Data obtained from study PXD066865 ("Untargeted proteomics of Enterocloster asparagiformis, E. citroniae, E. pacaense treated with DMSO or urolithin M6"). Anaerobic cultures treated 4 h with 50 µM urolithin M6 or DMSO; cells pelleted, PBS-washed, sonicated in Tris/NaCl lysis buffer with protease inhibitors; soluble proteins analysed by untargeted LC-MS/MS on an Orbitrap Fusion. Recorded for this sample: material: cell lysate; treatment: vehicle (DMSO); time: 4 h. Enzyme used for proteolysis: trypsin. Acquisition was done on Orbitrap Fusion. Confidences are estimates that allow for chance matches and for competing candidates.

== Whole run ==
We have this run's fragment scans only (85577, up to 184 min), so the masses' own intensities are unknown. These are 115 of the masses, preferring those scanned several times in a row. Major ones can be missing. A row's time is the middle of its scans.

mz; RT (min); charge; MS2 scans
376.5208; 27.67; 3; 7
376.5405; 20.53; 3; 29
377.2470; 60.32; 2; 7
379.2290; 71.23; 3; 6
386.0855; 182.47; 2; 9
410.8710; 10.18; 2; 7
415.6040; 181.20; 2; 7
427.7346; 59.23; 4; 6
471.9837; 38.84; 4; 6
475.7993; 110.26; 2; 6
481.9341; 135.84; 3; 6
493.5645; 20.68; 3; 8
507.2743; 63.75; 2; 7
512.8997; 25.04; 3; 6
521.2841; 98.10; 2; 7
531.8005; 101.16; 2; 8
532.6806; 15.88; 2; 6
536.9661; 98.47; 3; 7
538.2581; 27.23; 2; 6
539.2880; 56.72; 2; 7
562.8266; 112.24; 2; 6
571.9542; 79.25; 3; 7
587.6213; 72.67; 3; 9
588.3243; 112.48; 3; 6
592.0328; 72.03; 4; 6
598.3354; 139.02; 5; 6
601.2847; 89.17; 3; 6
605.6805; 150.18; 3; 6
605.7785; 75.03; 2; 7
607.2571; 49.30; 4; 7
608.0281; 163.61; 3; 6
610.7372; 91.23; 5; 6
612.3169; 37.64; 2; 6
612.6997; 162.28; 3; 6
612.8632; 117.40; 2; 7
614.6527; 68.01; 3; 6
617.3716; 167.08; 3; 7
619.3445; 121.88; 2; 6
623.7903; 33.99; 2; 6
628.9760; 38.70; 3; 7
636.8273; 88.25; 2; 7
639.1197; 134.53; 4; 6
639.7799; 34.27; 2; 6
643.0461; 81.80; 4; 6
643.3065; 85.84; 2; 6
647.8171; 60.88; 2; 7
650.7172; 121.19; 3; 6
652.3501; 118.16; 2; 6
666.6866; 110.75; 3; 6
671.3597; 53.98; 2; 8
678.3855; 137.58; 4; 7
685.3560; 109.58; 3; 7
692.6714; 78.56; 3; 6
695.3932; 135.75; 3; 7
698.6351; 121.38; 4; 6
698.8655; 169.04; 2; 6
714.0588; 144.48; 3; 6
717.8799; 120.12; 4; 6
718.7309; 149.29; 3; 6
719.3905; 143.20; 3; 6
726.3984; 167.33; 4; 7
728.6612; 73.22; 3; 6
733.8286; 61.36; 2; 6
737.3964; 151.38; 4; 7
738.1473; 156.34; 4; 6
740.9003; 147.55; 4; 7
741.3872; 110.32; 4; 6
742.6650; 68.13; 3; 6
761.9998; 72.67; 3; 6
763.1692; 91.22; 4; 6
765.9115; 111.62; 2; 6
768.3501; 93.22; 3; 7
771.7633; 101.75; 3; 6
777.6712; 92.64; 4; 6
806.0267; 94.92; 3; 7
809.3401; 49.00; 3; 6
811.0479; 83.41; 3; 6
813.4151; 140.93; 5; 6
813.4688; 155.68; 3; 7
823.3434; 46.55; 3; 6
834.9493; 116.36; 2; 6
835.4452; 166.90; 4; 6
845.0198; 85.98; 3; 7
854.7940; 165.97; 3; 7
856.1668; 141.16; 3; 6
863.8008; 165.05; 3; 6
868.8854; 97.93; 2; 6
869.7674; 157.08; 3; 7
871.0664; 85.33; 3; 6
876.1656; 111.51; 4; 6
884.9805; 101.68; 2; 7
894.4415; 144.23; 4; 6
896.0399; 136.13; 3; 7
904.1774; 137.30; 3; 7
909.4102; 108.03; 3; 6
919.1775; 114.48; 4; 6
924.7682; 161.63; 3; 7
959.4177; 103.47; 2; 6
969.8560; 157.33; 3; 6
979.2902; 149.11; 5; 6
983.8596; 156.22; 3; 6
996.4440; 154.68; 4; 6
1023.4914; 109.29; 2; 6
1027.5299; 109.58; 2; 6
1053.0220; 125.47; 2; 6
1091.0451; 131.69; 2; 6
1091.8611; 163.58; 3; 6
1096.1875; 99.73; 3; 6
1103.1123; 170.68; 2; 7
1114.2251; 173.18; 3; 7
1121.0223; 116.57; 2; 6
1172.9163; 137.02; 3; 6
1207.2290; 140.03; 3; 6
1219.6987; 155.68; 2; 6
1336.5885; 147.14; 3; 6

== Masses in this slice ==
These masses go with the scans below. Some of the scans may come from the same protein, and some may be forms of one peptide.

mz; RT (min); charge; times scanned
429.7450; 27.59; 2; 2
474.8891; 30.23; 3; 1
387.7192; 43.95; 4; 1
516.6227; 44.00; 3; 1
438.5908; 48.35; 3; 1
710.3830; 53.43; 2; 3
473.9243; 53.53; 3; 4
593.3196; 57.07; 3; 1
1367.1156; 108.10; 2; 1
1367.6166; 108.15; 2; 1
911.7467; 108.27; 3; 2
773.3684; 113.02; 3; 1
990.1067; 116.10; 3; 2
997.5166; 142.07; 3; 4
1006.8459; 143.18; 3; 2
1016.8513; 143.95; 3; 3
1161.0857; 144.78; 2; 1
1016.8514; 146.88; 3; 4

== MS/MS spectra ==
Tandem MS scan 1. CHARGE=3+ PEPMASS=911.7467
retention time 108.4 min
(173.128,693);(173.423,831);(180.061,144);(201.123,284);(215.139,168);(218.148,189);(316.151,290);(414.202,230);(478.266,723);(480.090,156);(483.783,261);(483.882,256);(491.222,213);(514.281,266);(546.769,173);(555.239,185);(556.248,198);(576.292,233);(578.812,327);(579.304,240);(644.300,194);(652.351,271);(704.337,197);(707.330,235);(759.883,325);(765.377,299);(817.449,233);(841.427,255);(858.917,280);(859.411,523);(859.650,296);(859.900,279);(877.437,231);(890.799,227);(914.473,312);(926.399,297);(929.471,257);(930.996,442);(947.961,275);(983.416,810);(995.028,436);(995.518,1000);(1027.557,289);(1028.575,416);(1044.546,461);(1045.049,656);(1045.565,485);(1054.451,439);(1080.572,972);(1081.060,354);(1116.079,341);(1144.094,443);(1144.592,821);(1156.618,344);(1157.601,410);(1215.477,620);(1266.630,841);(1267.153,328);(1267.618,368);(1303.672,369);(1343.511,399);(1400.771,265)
Proposed sequence: GSQFRQPLLEFSGAC[+58.0055]AGC[+58.0055]GETPYAK, strong
Peak assignments:
  201.12 y2-NH3
  218.15 y2
  478.27 y4
  514.28 b9^2
  576.29 b5
  578.81 b10^2
  579.30 y5
  652.35 b11^2
  704.34 b6
  759.88 b14^2
  765.38 y7
  914.47 b8
  926.40 y8
  983.42 y9
  1027.56 b9
  1054.45 y10
  1156.62 b10
  1215.48 y11
  1303.67 b11
  1343.51 y13

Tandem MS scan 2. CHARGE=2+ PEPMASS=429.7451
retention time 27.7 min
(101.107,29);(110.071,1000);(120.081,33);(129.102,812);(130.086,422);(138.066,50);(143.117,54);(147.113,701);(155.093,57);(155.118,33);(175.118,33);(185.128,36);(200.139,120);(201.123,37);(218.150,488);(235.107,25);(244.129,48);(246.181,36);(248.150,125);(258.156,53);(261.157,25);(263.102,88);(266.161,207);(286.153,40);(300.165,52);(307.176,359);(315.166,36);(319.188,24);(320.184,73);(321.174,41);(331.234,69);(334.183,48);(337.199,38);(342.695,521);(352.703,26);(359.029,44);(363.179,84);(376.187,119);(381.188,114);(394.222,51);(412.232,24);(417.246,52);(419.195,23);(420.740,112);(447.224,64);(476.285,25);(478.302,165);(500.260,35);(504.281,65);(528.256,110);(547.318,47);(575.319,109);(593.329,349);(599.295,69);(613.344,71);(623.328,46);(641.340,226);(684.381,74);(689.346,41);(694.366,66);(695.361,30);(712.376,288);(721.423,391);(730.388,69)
Proposed sequence: HKDFLAK, very strong
Peak assignments:
  101.11 imm. K
  110.07 imm. H
  120.08 imm. F
  129.10 y1-H2O
  130.09 y1-NH3
  147.11 y1
  185.13 LA internal
  200.14 y2-H2O
  201.12 y2-NH3
  218.15 y2
  235.11 DF-CO internal
  244.13 KD internal
  248.15 b2-H2O
  261.16 FL internal
  263.10 DF internal
  266.16 b2
  321.17 b5^2
  331.23 y3
  352.70 y6-NH3^2
  363.18 b3-H2O
  376.19 DFL internal
  381.19 b3
  420.74 precursor-H2O^2
  447.22 DFLA internal
  478.30 y4
  500.26 a4
  504.28 KDFL internal
  528.26 b4
  575.32 y5-H2O
  593.33 y5
  613.34 a5
  623.33 b5-H2O
  641.34 b5
  684.38 a6
  694.37 b6-H2O
  712.38 b6
  721.42 y6

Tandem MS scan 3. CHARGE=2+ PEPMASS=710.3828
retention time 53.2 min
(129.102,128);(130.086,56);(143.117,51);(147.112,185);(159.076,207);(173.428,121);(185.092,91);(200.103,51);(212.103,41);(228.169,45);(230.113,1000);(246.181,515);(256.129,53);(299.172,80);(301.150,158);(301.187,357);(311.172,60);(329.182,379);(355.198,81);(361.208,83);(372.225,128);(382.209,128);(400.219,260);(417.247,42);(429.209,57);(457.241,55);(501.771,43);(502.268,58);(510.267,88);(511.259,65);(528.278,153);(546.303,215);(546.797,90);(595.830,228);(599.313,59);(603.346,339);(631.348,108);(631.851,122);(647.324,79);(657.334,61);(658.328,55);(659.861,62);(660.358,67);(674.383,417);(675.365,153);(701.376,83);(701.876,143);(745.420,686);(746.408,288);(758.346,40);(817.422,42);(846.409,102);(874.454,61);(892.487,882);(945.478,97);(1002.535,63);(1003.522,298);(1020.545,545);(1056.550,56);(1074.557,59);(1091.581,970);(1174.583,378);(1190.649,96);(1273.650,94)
Proposed sequence: TGAVAQFAAGGKDVK, very strong
Peak assignments:
  129.10 y1-H2O
  130.09 y1-NH3
  147.11 y1
  159.08 b2
  200.10 AQ internal
  212.10 b3-H2O
  228.17 y2-H2O
  230.11 b3
  246.18 y2
  299.17 VAQ internal
  301.15 GKD internal
  301.19 a4
  311.17 b4-H2O
  329.18 b4
  361.21 y3
  372.23 a5
  382.21 b5-H2O
  400.22 b5
  501.77 y10-H2O^2
  502.27 y10-NH3^2
  510.27 b6-H2O
  528.28 b6
  595.83 y12^2
  603.35 y6
  631.35 y13^2
  631.85 y13^2+i
  657.33 b7-H2O
  659.86 y14^2
  660.36 y14^2+i
  674.38 y7
  701.38 precursor-H2O^2
  745.42 y8
  817.42 b9
  892.49 y9
  1002.54 y10-H2O
  1003.52 y10-NH3
  1020.55 y10
  1074.56 y11-NH3
  1091.58 y11
  1174.58 b13
  1190.65 y12
  1273.65 b14

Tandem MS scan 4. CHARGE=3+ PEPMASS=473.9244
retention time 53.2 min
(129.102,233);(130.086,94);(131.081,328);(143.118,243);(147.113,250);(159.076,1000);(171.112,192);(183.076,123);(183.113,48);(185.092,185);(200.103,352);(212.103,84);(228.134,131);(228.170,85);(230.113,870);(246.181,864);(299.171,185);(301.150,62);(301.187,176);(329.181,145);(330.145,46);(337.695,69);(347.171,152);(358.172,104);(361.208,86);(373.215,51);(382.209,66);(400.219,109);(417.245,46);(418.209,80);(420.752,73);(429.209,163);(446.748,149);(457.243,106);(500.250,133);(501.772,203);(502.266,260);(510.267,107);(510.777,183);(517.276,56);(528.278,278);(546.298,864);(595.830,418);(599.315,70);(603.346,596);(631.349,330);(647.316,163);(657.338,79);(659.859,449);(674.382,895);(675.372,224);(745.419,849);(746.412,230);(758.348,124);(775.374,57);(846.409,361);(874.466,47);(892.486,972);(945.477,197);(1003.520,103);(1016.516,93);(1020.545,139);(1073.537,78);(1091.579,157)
The same neutral mass as scan 3, in a different charge state and at about the same time. The peaks in common include scan 3's y7, y8, y9, y10, y11, y12^2, y13^2 and y14^2.
Proposed sequence: TGAVAQFAAGGKDVK, very strong
Peak assignments:
  129.10 y1-H2O
  130.09 y1-NH3
  131.08 a2
  143.12 AV-CO internal
  147.11 y1
  159.08 b2
  171.11 AV internal
  200.10 AQ internal
  212.10 b3-H2O
  228.13 GAV internal
  228.17 y2-H2O
  230.11 b3
  246.18 y2
  299.17 VAQ internal
  301.15 GKD internal
  301.19 a4
  329.18 b4
  337.70 y7^2
  347.17 AQF internal
  358.17 GGKD internal
  361.21 y3
  373.22 y8^2
  382.21 b5-H2O
  400.22 b5
  418.21 AQFA internal
  446.75 y9^2
  501.77 y10-H2O^2
  502.27 y10-NH3^2
  510.27 b6-H2O
  510.78 y10^2
  528.28 b6
  546.30 y11^2
  595.83 y12^2
  603.35 y6
  631.35 y13^2
  657.34 b7-H2O
  659.86 y14^2
  674.38 y7
  745.42 y8
  892.49 y9
  1003.52 y10-NH3
  1020.55 y10
  1091.58 y11

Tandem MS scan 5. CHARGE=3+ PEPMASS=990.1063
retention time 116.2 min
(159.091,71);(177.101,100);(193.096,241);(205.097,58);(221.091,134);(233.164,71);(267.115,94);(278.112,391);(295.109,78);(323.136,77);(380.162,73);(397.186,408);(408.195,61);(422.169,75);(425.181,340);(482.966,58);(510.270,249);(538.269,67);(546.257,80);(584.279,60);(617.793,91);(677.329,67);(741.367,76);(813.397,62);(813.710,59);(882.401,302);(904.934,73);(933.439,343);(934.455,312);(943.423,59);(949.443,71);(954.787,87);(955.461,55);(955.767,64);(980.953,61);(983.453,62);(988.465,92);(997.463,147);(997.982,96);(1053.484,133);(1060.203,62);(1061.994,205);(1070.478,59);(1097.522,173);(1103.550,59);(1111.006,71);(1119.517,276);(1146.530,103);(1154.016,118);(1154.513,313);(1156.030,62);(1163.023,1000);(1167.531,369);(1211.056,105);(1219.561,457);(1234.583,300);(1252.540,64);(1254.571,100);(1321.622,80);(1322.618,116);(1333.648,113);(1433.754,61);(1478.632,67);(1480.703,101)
Proposed sequence: MYIANATGC[+58.0055]SSIWGNSSPSTPYTVNC[+58.0055]K, strong
Peak assignments:
  159.09 imm. W
  267.12 a2
  295.11 b2
  408.20 b3
  422.17 y3
  584.28 y10^2
  882.40 y7
  983.45 y8
  1070.48 y9
  1167.53 y10
  1252.54 b12-H2O
  1254.57 y11

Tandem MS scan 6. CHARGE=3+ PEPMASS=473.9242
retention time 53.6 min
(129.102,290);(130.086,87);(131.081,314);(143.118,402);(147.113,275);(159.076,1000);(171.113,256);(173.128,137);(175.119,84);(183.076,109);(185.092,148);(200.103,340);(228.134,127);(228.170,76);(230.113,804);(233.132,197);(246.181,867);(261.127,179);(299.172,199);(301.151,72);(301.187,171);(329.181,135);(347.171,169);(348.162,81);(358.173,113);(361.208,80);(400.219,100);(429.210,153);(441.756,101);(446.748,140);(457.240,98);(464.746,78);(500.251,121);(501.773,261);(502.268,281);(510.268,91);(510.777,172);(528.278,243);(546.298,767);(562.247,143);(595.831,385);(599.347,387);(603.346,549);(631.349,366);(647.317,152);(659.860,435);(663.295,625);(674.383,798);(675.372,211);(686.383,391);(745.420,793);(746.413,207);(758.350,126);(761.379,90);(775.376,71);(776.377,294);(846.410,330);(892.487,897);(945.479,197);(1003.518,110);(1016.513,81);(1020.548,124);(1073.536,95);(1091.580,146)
Same neutral mass as scan 3, at another charge and at about the same time. Recurring here: that scan's y7, y8, y9, y10, y11, y12^2, y13^2 and y14^2.
Proposed sequence: TGAVAQFAAGGKDVK, very strong
Peak assignments:
  129.10 y1-H2O
  130.09 y1-NH3
  131.08 a2
  143.12 AV-CO internal
  147.11 y1
  159.08 b2
  171.11 AV internal
  200.10 AQ internal
  228.13 GAV internal
  228.17 y2-H2O
  230.11 b3
  246.18 y2
  299.17 VAQ internal
  301.15 GKD internal
  301.19 a4
  329.18 b4
  347.17 AQF internal
  358.17 GGKD internal
  361.21 y3
  400.22 b5
  446.75 y9^2
  501.77 y10-H2O^2
  502.27 y10-NH3^2
  510.27 b6-H2O
  510.78 y10^2
  528.28 b6
  546.30 y11^2
  595.83 y12^2
  603.35 y6
  631.35 y13^2
  659.86 y14^2
  674.38 y7
  745.42 y8
  892.49 y9
  1003.52 y10-NH3
  1020.55 y10
  1091.58 y11

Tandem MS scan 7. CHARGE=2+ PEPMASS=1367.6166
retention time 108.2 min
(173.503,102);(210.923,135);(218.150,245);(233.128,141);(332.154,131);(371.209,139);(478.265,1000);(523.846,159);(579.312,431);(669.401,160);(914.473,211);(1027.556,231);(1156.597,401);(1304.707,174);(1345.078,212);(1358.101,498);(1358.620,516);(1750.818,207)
Proposed sequence: GSQFRQPLLEFSGAC[+58.0055]AGC[+58.0055]GETPYAK selected as M+1, strong
Peak assignments:
  218.15 y2
  478.27 y4
  579.31 y5
  914.47 b8
  1027.56 b9
  1156.60 b10
  1358.10 precursor-H2O^2
  1358.62 precursor-NH3^2
  1750.82 b16

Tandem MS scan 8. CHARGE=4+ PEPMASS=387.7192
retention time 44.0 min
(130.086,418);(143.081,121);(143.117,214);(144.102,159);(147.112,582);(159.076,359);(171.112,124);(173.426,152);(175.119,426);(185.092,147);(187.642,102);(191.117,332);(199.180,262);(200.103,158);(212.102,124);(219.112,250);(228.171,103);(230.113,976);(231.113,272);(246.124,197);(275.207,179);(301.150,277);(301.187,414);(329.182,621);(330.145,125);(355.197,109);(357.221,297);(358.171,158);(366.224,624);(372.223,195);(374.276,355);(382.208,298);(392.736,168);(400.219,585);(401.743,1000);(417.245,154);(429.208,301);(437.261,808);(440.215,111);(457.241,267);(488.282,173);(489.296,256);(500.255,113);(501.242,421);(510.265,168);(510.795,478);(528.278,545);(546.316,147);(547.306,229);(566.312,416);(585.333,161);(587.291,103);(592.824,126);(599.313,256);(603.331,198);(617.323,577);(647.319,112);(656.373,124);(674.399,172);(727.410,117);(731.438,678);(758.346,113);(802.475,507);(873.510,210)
Compared with scan 4, the neutral mass is about 128.10 Da heavier. Recurring here: scan 4's b2, b3, b4, b5, b6 and y1. Shifted by that mass, divided by the ion's charge: scan 4's y2 to 374.28 (y3 here), y6 to 731.44 (y7 here), y7 to 802.48 (y8 here), y7^2 to 401.74 (y8^2 here), y8 to 873.51 (y9 here).
Proposed sequence: TGAVAQFAAGGKDVKK, very strong
Peak assignments:
  130.09 y1-NH3
  143.08 AA internal
  143.12 AV-CO internal
  147.11 y1
  159.08 b2
  171.11 AV internal
  187.64 y3^2
  191.12 FA-CO internal
  200.10 AQ internal
  212.10 b3-H2O
  219.11 FA internal
  228.17 VK internal
  230.11 b3
  275.21 y2
  301.15 GKD internal
  301.19 a4
  329.18 b4
  357.22 y7-H2O^2
  358.17 GGKD internal
  366.22 y7^2
  372.22 a5
  374.28 y3
  382.21 b5-H2O
  392.74 y8-H2O^2
  400.22 b5
  401.74 y8^2
  437.26 y9^2
  510.27 b6-H2O
  510.80 y10^2
  528.28 b6
  566.31 y11-NH3^2
  731.44 y7
  802.48 y8
  873.51 y9

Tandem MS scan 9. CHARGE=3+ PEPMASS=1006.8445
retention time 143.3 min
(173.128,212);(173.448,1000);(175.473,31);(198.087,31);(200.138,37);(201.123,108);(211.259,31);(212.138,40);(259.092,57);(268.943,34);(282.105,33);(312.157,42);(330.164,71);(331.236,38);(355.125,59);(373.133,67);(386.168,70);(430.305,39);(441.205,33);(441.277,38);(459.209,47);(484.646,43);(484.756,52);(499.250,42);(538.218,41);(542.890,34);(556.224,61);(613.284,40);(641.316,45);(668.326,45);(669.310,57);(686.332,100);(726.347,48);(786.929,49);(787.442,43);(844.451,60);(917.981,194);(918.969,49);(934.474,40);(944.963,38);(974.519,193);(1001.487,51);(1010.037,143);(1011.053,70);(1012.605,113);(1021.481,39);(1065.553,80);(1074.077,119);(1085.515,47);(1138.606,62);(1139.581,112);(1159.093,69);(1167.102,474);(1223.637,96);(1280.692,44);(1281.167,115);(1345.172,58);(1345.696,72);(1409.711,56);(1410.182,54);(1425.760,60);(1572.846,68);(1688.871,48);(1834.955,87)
Proposed sequence: SLEENLGEQAIFDFGQS(+27.99)LPVKEEVLAK, strong
Peak assignments:
  173.13 a2
  200.14 y2-H2O
  201.12 b2
  259.09 EE internal
  312.16 b3-H2O
  330.16 b3
  331.24 y3
  355.13 EEN-H2O internal
  373.13 EEN internal
  386.17 GEQA internal
  430.31 y4
  441.21 b4-H2O
  459.21 b4
  556.22 b5-NH3
  668.33 b6-H2O
  669.31 b6-NH3
  686.33 b6
  786.93 y14^2
  844.45 y15^2
  917.98 y16^2
  974.52 y17^2
  1010.04 y18^2
  1012.61 y9
  1065.55 y19-NH3^2
  1074.08 y19^2
  1138.61 y20^2
  1167.10 y21^2
  1223.64 y22^2
  1280.69 y23^2
  1345.17 y24^2
  1409.71 y25^2
  1572.85 y14
  1834.96 y16

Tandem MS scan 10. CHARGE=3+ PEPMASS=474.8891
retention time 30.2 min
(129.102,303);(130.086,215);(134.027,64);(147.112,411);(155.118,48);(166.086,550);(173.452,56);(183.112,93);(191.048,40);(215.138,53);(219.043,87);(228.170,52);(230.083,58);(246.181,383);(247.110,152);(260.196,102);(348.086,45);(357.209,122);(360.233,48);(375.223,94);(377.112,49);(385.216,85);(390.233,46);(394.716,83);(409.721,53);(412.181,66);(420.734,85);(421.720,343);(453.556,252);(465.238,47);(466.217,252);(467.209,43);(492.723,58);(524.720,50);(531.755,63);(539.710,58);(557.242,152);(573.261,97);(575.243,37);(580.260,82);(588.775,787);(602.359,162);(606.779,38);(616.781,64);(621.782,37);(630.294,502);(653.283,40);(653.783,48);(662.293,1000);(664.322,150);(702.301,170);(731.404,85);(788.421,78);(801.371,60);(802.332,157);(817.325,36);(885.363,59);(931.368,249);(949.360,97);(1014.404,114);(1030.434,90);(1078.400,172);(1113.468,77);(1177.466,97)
Proposed sequence: VM(+15.99)NDERATDEVK, very strong
Peak assignments:
  129.10 y1-H2O
  130.09 y1-NH3
  147.11 y1
  183.11 b2-CH4SO
  228.17 y2-H2O
  246.18 y2
  247.11 b2
  357.21 y3-H2O
  375.22 y3
  377.11 M(+15.99)ND internal
  409.72 y7^2
  412.18 b4-CH4SO
  453.56 precursor-CH4SO^3
  465.24 y8-H2O^2
  467.21 b8^2
  524.72 b9^2
  531.76 y9^2
  580.26 y10-NH3^2
  588.78 y10^2
  630.29 y11-CH4SO^2
  653.28 y11-H2O^2
  653.78 y11-NH3^2
  662.29 y11^2
  1177.47 b10

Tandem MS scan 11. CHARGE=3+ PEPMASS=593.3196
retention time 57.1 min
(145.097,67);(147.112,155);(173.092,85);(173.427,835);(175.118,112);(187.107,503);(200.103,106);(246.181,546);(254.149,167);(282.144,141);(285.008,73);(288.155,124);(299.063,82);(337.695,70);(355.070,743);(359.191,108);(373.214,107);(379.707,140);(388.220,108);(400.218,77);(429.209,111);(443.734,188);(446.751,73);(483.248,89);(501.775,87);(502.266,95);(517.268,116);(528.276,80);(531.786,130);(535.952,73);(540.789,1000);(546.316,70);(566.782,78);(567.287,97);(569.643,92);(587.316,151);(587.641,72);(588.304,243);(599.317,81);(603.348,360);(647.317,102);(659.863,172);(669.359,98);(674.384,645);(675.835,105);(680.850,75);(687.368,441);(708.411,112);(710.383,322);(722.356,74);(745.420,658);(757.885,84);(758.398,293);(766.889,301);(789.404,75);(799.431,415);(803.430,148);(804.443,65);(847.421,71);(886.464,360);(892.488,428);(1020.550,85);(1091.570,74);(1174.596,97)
Relative to scan 4, the neutral mass is about 358.19 Da heavier. The peaks in common include scan 4's y7^2, y8, y8^2, y9, y9^2, y10, y11 and y14^2. Shifted by that mass: scan 4's b2 to 517.27 (b5 here), b3 to 588.30 (b6 here), b4 to 687.37 (b7 here), b5 to 758.40 (b8 here), b6 to 886.46 (b9 here).
Proposed sequence: ATK(+58.01)TGAVAQFAAGGKDVK, moderate
Peak assignments:
  145.10 a2
  147.11 y1
  173.09 b2
  200.10 AQ internal
  246.18 y2
  288.16 TK(+58.01) internal
  337.70 y7^2
  359.19 b3
  373.21 y8^2
  379.71 b8^2
  400.22 GKDV internal
  443.73 b9^2
  446.75 y9^2
  501.78 y10-H2O^2
  502.27 y10-NH3^2
  517.27 b5
  546.32 y5
  569.64 y17^3
  587.32 precursor-H2O^3
  587.64 precursor-NH3^3
  588.30 b6
  603.35 y6
  659.86 y14^2
  669.36 b7-H2O
  674.38 y7
  687.37 b7
  710.38 y15^2
  745.42 y8
  757.89 b16-H2O^2
  758.40 b8
  766.89 b16^2
  803.43 y16^2
  886.46 b9
  892.49 y9
  1020.55 y10
  1091.57 y11

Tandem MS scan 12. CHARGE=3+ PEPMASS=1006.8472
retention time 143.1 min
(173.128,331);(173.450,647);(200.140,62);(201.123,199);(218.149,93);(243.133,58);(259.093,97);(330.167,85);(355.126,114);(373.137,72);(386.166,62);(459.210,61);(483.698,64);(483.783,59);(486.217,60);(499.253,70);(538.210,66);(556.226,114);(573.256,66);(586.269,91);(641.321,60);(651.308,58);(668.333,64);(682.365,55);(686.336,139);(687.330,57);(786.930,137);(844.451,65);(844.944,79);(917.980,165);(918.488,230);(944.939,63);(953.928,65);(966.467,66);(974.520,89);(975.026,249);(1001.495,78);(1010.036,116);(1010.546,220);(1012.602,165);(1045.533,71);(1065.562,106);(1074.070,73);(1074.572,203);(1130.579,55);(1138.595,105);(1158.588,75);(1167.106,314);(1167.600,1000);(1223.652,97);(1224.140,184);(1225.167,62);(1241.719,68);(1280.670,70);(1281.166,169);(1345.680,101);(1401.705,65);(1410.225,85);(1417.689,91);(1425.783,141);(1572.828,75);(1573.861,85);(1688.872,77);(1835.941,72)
The same precursor as scan 9 and at about the same time. The peaks in common include scan 9's y16^2, y17^2, y18^2, y19^2, y20^2, y21^2, y22^2 and y23^2.
Proposed sequence: SLEENLGEQAIFDFGQS(+27.99)LPVKEEVLAK, strong
Peak assignments:
  173.13 a2
  200.14 y2-H2O
  201.12 b2
  218.15 y2
  330.17 b3
  355.13 EEN-H2O internal
  373.14 EEN internal
  386.17 GEQA internal
  459.21 b4
  486.22 LEEN internal
  556.23 b5-NH3
  573.26 b5
  668.33 b6-H2O
  686.34 b6
  786.93 y14^2
  844.45 y15^2
  917.98 y16^2
  918.49 y16^2+i
  974.52 y17^2
  1010.04 y18^2
  1010.55 y18^2+i
  1012.60 y9
  1065.56 y19-NH3^2
  1074.07 y19^2
  1138.60 y20^2
  1158.59 y21-NH3^2
  1167.11 y21^2
  1223.65 y22^2
  1280.67 y23^2
  1281.17 y23^2+i
  1425.78 y13

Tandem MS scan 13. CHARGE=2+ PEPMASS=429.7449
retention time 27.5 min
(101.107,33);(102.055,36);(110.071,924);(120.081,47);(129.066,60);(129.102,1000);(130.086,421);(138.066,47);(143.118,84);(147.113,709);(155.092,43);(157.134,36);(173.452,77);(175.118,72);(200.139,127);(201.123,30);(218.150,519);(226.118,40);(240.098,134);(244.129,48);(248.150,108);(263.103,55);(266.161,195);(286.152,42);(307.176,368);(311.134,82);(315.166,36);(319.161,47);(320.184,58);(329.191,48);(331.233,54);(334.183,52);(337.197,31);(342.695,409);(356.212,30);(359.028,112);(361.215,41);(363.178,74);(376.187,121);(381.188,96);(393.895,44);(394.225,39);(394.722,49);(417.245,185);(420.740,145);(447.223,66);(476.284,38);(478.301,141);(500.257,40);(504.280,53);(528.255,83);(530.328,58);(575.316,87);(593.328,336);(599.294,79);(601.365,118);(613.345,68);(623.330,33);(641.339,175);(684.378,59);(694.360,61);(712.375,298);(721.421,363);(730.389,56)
The same precursor as scan 2 and at about the same time. The peaks in common include that scan's b5, b6, y1, y2, y3, y4, y5 and y6.
Proposed sequence: HKDFLAK, very strong
Peak assignments:
  101.11 imm. K
  110.07 imm. H
  120.08 imm. F
  129.10 y1-H2O
  130.09 y1-NH3
  147.11 y1
  200.14 y2-H2O
  201.12 y2-NH3
  218.15 y2
  244.13 KD internal
  248.15 b2-H2O
  263.10 DF internal
  266.16 b2
  331.23 y3
  361.22 y6^2
  363.18 b3-H2O
  376.19 DFL internal
  381.19 b3
  420.74 precursor-H2O^2
  447.22 DFLA internal
  478.30 y4
  500.26 a4
  504.28 KDFL internal
  528.26 b4
  575.32 y5-H2O
  593.33 y5
  613.35 a5
  623.33 b5-H2O
  641.34 b5
  684.38 a6
  694.36 b6-H2O
  712.38 b6
  721.42 y6

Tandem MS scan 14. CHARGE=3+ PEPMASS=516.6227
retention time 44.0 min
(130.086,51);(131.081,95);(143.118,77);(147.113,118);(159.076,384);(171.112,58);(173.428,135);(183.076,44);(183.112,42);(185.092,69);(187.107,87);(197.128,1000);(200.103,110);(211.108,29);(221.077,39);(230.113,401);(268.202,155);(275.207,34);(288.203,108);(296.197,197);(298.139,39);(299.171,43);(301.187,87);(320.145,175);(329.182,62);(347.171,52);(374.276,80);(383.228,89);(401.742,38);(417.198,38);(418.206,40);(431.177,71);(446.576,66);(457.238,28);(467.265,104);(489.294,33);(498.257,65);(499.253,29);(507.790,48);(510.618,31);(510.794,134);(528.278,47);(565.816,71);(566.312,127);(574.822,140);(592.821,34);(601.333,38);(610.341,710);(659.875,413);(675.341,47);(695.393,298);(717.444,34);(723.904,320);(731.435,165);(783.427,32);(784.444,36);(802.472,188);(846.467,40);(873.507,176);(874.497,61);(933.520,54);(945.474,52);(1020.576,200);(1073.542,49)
Same neutral mass as scan 8, in a different charge state and at about the same time. Recurring here: that scan's y1, y2, y3, y7, y8, y8^2, y9 and y10^2.
Proposed sequence: TGAVAQFAAGGKDVKK, very strong
Peak assignments:
  130.09 y1-NH3
  131.08 a2
  143.12 AV-CO internal
  147.11 y1
  159.08 b2
  171.11 AV internal
  200.10 AQ internal
  230.11 b3
  275.21 y2
  299.17 VAQ internal
  301.19 a4
  329.18 b4
  347.17 AQF internal
  374.28 y3
  401.74 y8^2
  418.21 AQFA internal
  489.29 y4
  510.62 precursor-H2O^3
  510.79 y10^2
  528.28 b6
  565.82 y11-H2O^2
  566.31 y11-NH3^2
  574.82 y11^2
  601.33 y12-H2O^2
  610.34 y12^2
  659.88 y13^2
  675.34 b7
  695.39 y14^2
  723.90 y15^2
  731.44 y7
  802.47 y8
  873.51 y9
  1020.58 y10

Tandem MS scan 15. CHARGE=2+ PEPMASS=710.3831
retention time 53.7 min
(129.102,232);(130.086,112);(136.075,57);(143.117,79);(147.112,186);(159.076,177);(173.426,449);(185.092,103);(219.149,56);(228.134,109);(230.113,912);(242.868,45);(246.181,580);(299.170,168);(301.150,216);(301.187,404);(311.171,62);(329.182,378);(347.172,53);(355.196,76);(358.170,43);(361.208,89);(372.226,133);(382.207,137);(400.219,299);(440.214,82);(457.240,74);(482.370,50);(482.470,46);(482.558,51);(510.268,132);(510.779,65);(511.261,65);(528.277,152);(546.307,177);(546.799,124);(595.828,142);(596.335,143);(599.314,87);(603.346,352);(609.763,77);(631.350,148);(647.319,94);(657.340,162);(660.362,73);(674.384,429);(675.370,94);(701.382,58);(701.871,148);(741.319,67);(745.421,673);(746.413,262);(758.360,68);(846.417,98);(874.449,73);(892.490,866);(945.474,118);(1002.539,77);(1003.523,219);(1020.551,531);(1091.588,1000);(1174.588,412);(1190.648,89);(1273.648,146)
Same neutral mass as scan 4, at another charge. The peaks in common include scan 4's y7, y8, y9, y10, y10^2, y11, y12^2 and y13^2.
Proposed sequence: TGAVAQFAAGGKDVK, very strong
Peak assignments:
  129.10 y1-H2O
  130.09 y1-NH3
  147.11 y1
  159.08 b2
  228.13 GAV internal
  230.11 b3
  246.18 y2
  299.17 VAQ internal
  301.15 GKD internal
  301.19 a4
  311.17 b4-H2O
  329.18 b4
  347.17 AQF internal
  358.17 GGKD internal
  361.21 y3
  372.23 a5
  382.21 b5-H2O
  400.22 b5
  510.27 b6-H2O
  510.78 y10^2
  528.28 b6
  595.83 y12^2
  596.34 y12^2+i
  603.35 y6
  631.35 y13^2
  657.34 b7-H2O
  674.38 y7
  701.38 precursor-H2O^2
  701.87 precursor-NH3^2
  745.42 y8
  874.45 b10
  892.49 y9
  1002.54 y10-H2O
  1003.52 y10-NH3
  1020.55 y10
  1091.59 y11
  1174.59 b13
  1190.65 y12
  1273.65 b14

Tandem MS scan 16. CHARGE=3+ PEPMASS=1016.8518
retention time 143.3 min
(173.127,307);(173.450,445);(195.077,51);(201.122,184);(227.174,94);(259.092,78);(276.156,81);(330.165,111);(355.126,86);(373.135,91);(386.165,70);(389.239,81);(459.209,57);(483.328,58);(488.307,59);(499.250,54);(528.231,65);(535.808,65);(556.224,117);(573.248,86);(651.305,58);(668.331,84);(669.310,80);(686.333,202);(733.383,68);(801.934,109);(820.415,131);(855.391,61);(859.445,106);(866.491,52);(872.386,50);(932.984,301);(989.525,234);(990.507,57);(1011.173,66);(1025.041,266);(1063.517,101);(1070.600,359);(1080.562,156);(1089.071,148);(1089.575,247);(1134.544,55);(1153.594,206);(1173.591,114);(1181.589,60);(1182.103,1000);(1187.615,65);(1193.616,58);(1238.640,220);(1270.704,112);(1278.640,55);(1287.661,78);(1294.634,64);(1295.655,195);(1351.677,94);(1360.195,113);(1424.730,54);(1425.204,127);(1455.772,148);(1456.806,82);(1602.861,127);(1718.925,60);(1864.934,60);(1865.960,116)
Proposed sequence: no peptide assigned

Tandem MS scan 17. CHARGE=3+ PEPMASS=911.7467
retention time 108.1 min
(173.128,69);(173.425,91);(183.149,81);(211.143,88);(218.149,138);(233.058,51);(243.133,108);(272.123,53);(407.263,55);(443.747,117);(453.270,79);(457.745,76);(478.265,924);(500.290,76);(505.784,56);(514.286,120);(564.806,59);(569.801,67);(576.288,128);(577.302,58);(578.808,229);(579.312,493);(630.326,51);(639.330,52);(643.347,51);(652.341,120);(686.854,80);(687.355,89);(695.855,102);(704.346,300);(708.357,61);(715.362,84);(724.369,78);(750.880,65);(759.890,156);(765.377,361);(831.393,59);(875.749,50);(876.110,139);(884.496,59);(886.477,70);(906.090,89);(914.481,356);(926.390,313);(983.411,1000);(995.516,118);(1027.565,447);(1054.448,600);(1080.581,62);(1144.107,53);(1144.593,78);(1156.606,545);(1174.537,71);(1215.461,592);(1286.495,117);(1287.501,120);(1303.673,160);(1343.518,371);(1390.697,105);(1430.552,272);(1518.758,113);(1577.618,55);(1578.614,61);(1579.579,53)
The same precursor as scan 1 and at about the same time. The peaks in common include scan 1's y4, y5, y7, y8, y9, y10, y11 and y13.
Proposed sequence: GSQFRQPLLEFSGAC[+58.0055]AGC[+58.0055]GETPYAK, strong
Peak assignments:
  183.15 PL-CO internal
  211.14 PL internal
  218.15 y2
  233.06 AC[+58.0055] internal
  243.13 LE internal
  453.27 PLLE internal
  457.75 b8^2
  478.27 y4
  514.29 b9^2
  569.80 b10-H2O^2
  576.29 b5
  578.81 b10^2
  579.31 y5
  652.34 b11^2
  686.85 b12-H2O^2
  687.36 b12-H2O^2+i
  695.86 b12^2
  704.35 b6
  708.36 y6
  715.36 b13-H2O^2
  724.37 b13^2
  750.88 b14-H2O^2
  759.89 b14^2
  765.38 y7
  831.39 b15-H2O^2
  914.48 b8
  926.39 y8
  983.41 y9
  1027.57 b9
  1054.45 y10
  1156.61 b10
  1215.46 y11
  1286.50 y12
  1287.50 y12+i
  1303.67 b11
  1343.52 y13
  1390.70 b12
  1430.55 y14
  1518.76 b14
  1577.62 y15
  1578.61 y15+i

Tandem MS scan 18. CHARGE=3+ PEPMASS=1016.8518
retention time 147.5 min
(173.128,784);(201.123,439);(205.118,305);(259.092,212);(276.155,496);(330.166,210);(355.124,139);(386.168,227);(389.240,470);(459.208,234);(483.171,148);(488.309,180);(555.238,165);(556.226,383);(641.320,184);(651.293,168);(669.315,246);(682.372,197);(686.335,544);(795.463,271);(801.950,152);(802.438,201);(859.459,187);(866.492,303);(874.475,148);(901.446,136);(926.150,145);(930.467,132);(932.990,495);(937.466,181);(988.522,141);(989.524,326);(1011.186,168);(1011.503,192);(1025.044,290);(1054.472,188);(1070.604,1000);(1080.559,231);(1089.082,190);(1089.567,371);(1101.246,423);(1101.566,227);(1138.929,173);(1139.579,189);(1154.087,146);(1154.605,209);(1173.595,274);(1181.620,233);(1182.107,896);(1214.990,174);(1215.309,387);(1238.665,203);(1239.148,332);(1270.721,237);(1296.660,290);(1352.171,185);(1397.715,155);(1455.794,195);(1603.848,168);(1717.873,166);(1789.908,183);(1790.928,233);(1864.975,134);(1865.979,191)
Proposed sequence: no reliable match

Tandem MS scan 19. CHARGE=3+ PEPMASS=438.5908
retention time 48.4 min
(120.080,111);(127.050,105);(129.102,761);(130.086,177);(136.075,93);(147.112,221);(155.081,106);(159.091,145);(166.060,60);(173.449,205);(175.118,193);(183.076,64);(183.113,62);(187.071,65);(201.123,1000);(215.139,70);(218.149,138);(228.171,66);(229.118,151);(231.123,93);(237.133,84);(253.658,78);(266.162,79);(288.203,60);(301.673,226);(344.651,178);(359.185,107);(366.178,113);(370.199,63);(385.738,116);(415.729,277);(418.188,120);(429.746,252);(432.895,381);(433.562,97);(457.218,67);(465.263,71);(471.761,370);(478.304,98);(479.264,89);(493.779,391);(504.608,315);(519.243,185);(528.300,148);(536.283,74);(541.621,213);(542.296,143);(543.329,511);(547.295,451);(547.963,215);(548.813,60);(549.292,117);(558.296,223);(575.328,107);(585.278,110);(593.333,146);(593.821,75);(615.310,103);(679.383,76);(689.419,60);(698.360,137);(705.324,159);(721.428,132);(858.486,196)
Against scan 2, this peptide measures about 455.27 Da heavier. Shared peaks include scan 2's y1, y2 and y4. Moved by the same mass, divided by the ion's charge: scan 2's b2 to 721.43 (b6 here), b5^2 to 548.81 (b9^2 here).
Proposed sequence: DIVKHKDFLAK, very strong
Peak assignments:
  120.08 imm. F
  129.10 y1-H2O
  130.09 y1-NH3
  147.11 y1
  201.12 a2
  218.15 y2
  229.12 b2
  429.75 y7^2
  478.30 y4
  543.33 y9^2
  548.81 b9^2
  575.33 b5-H2O
  593.33 b5
  721.43 b6
  858.49 y7

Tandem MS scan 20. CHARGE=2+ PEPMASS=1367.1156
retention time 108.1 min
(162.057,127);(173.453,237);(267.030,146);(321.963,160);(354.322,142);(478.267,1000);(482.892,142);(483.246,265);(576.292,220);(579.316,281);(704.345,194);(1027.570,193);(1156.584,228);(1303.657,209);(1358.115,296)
The same neutral mass as scan 1, in a different charge state and at about the same time. The peaks in common include that scan's b5, b6, b9, b11, y4 and y5.
Proposed sequence: GSQFRQPLLEFSGAC[+58.0055]AGC[+58.0055]GETPYAK, strong
Peak assignments:
  478.27 y4
  576.29 b5
  579.32 y5
  704.35 b6
  1027.57 b9
  1303.66 b11
  1358.12 precursor-H2O^2

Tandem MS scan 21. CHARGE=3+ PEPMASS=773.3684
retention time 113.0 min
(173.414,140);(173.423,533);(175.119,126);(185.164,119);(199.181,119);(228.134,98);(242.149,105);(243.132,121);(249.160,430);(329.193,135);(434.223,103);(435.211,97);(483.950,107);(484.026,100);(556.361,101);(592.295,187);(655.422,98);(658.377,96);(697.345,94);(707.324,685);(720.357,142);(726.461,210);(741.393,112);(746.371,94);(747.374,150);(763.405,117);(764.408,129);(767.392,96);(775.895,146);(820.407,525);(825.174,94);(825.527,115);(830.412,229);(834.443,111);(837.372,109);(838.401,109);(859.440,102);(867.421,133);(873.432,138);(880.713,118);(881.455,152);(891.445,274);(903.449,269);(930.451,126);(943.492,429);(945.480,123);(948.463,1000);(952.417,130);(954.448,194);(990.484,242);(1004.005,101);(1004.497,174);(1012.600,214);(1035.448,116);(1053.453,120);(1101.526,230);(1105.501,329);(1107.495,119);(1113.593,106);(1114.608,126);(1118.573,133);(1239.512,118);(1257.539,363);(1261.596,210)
Proposed sequence: AAC[+58.0055]KEYLDTFGIGALN[+0.9840]GTATDK, strong
Peak assignments:
  228.13 GIG internal
  242.15 IGA internal
  434.22 y4
  592.30 y6
  707.32 y7
  820.41 y8
  837.37 b7
  873.43 y9-H2O
  891.45 y9
  930.45 y10-H2O
  948.46 y10
  952.42 b8
  1035.45 b9-H2O
  1053.45 b9
  1101.53 y12-NH3
  1118.57 y12
  1257.54 b11

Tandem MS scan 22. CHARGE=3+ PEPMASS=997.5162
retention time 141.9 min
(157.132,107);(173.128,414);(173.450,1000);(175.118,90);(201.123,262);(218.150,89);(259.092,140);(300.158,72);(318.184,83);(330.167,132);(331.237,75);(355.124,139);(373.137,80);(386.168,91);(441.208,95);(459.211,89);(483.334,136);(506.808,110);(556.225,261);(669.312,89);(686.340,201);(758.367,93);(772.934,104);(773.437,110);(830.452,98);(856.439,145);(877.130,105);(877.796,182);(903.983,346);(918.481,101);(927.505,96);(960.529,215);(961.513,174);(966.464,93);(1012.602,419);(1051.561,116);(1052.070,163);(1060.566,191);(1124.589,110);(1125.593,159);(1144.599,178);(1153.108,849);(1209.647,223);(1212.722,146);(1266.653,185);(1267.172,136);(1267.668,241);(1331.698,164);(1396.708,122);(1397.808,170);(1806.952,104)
Relative to scan 9, this peptide measures about 27.98 Da lighter. Shared peaks include that scan's b2, b3, b4, b6, y3 and y9. Shifted by that mass, divided by the ion's charge: scan 9's y14^2 to 772.93, y15^2 to 830.45, y16 to 1806.95, y16^2 to 903.98, y17^2 to 960.53.
Proposed sequence: SLEENLGEQAIFDFGQSLPVKEEVLAK, very strong
Peak assignments:
  173.13 a2
  201.12 b2
  218.15 y2
  259.09 EE internal
  300.16 LGE internal
  330.17 b3
  331.24 y3
  355.12 EEN-H2O internal
  373.14 EEN internal
  386.17 GEQA internal
  459.21 b4
  506.81 y9^2
  556.23 b5-NH3
  669.31 b6-NH3
  686.34 b6
  772.93 y14^2
  773.44 y14^2+i
  830.45 y15^2
  903.98 y16^2
  960.53 y17^2
  1012.60 y9
  1051.56 y19-NH3^2
  1052.07 y19-NH3^2+i
  1124.59 y20^2
  1144.60 y21-NH3^2
  1153.11 y21^2
  1209.65 y22^2
  1212.72 y11
  1266.65 y23^2
  1397.81 y13
  1806.95 y16

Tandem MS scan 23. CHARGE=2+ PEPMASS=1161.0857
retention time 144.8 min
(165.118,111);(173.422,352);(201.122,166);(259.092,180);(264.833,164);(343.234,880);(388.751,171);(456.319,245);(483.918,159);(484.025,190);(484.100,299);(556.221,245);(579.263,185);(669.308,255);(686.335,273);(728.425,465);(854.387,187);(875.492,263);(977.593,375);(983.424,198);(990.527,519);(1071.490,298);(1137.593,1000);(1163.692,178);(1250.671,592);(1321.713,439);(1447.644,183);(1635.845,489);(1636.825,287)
Relative to scan 22, this peptide measures about 669.37 Da lighter. Recurring here: that scan's b2 and b6. Shifted by that mass: scan 22's y9 to 343.23 (y3 here), y13 to 728.43 (y7 here), y16 to 1137.59 (y10 here).
Proposed sequence: SLEENLGEQAIFDFGQSLPVK, very strong
Peak assignments:
  201.12 b2
  259.09 EE internal
  343.23 y3
  456.32 y4
  556.22 b5-NH3
  669.31 b6-NH3
  686.34 b6
  728.43 y7
  854.39 b8-H2O
  875.49 y8
  983.42 b9-NH3
  990.53 y9
  1071.49 b10
  1137.59 y10
  1250.67 y11
  1321.71 y12
  1635.85 y15

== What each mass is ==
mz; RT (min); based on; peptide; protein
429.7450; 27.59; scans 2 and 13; HKDFLAK; nifJ
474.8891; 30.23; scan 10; VM(+15.99)NDERATDEVK; nifJ
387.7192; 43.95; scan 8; TGAVAQFAAGGKDVKK; nifJ
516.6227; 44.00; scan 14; TGAVAQFAAGGKDVKK; nifJ
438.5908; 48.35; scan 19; DIVKHKDFLAK; nifJ
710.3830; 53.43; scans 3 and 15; TGAVAQFAAGGKDVK; nifJ
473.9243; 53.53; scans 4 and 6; TGAVAQFAAGGKDVK; nifJ
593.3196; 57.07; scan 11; ATK(+58.01)TGAVAQFAAGGKDVK (uncertain); nifJ, if the peptide is right
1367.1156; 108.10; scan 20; GSQFRQPLLEFSGAC[+58.0055]AGC[+58.0055]GETPYAK; nifJ
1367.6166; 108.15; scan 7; GSQFRQPLLEFSGAC[+58.0055]AGC[+58.0055]GETPYAK selected as M+1; nifJ
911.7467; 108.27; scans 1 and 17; GSQFRQPLLEFSGAC[+58.0055]AGC[+58.0055]GETPYAK; nifJ
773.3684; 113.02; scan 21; AAC[+58.0055]KEYLDTFGIGALN[+0.9840]GTATDK; nifJ
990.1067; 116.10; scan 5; MYIANATGC[+58.0055]SSIWGNSSPSTPYTVNC[+58.0055]K; nifJ
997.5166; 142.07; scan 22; SLEENLGEQAIFDFGQSLPVKEEVLAK; nifJ
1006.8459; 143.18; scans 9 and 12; SLEENLGEQAIFDFGQS(+27.99)LPVKEEVLAK; nifJ
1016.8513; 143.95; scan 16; unassigned; -
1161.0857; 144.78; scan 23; SLEENLGEQAIFDFGQSLPVK; nifJ
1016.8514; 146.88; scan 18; unassigned; -

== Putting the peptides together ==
- Scans 1, 2, 3, 4, 5, 6, 7, 8, 9, 10, 12, 13, 14, 15, 17, 19, 20, 21, 22 and 23: 10 peptides of Pyruvate synthase (nifJ, C0D1Y1, [Clostridium] asparagiforme). These scans cover residues 309-335, 343-367, 377-403, 442-475, 490-500 and 553-568 of its 716 residues. Scan 11 may belong here too.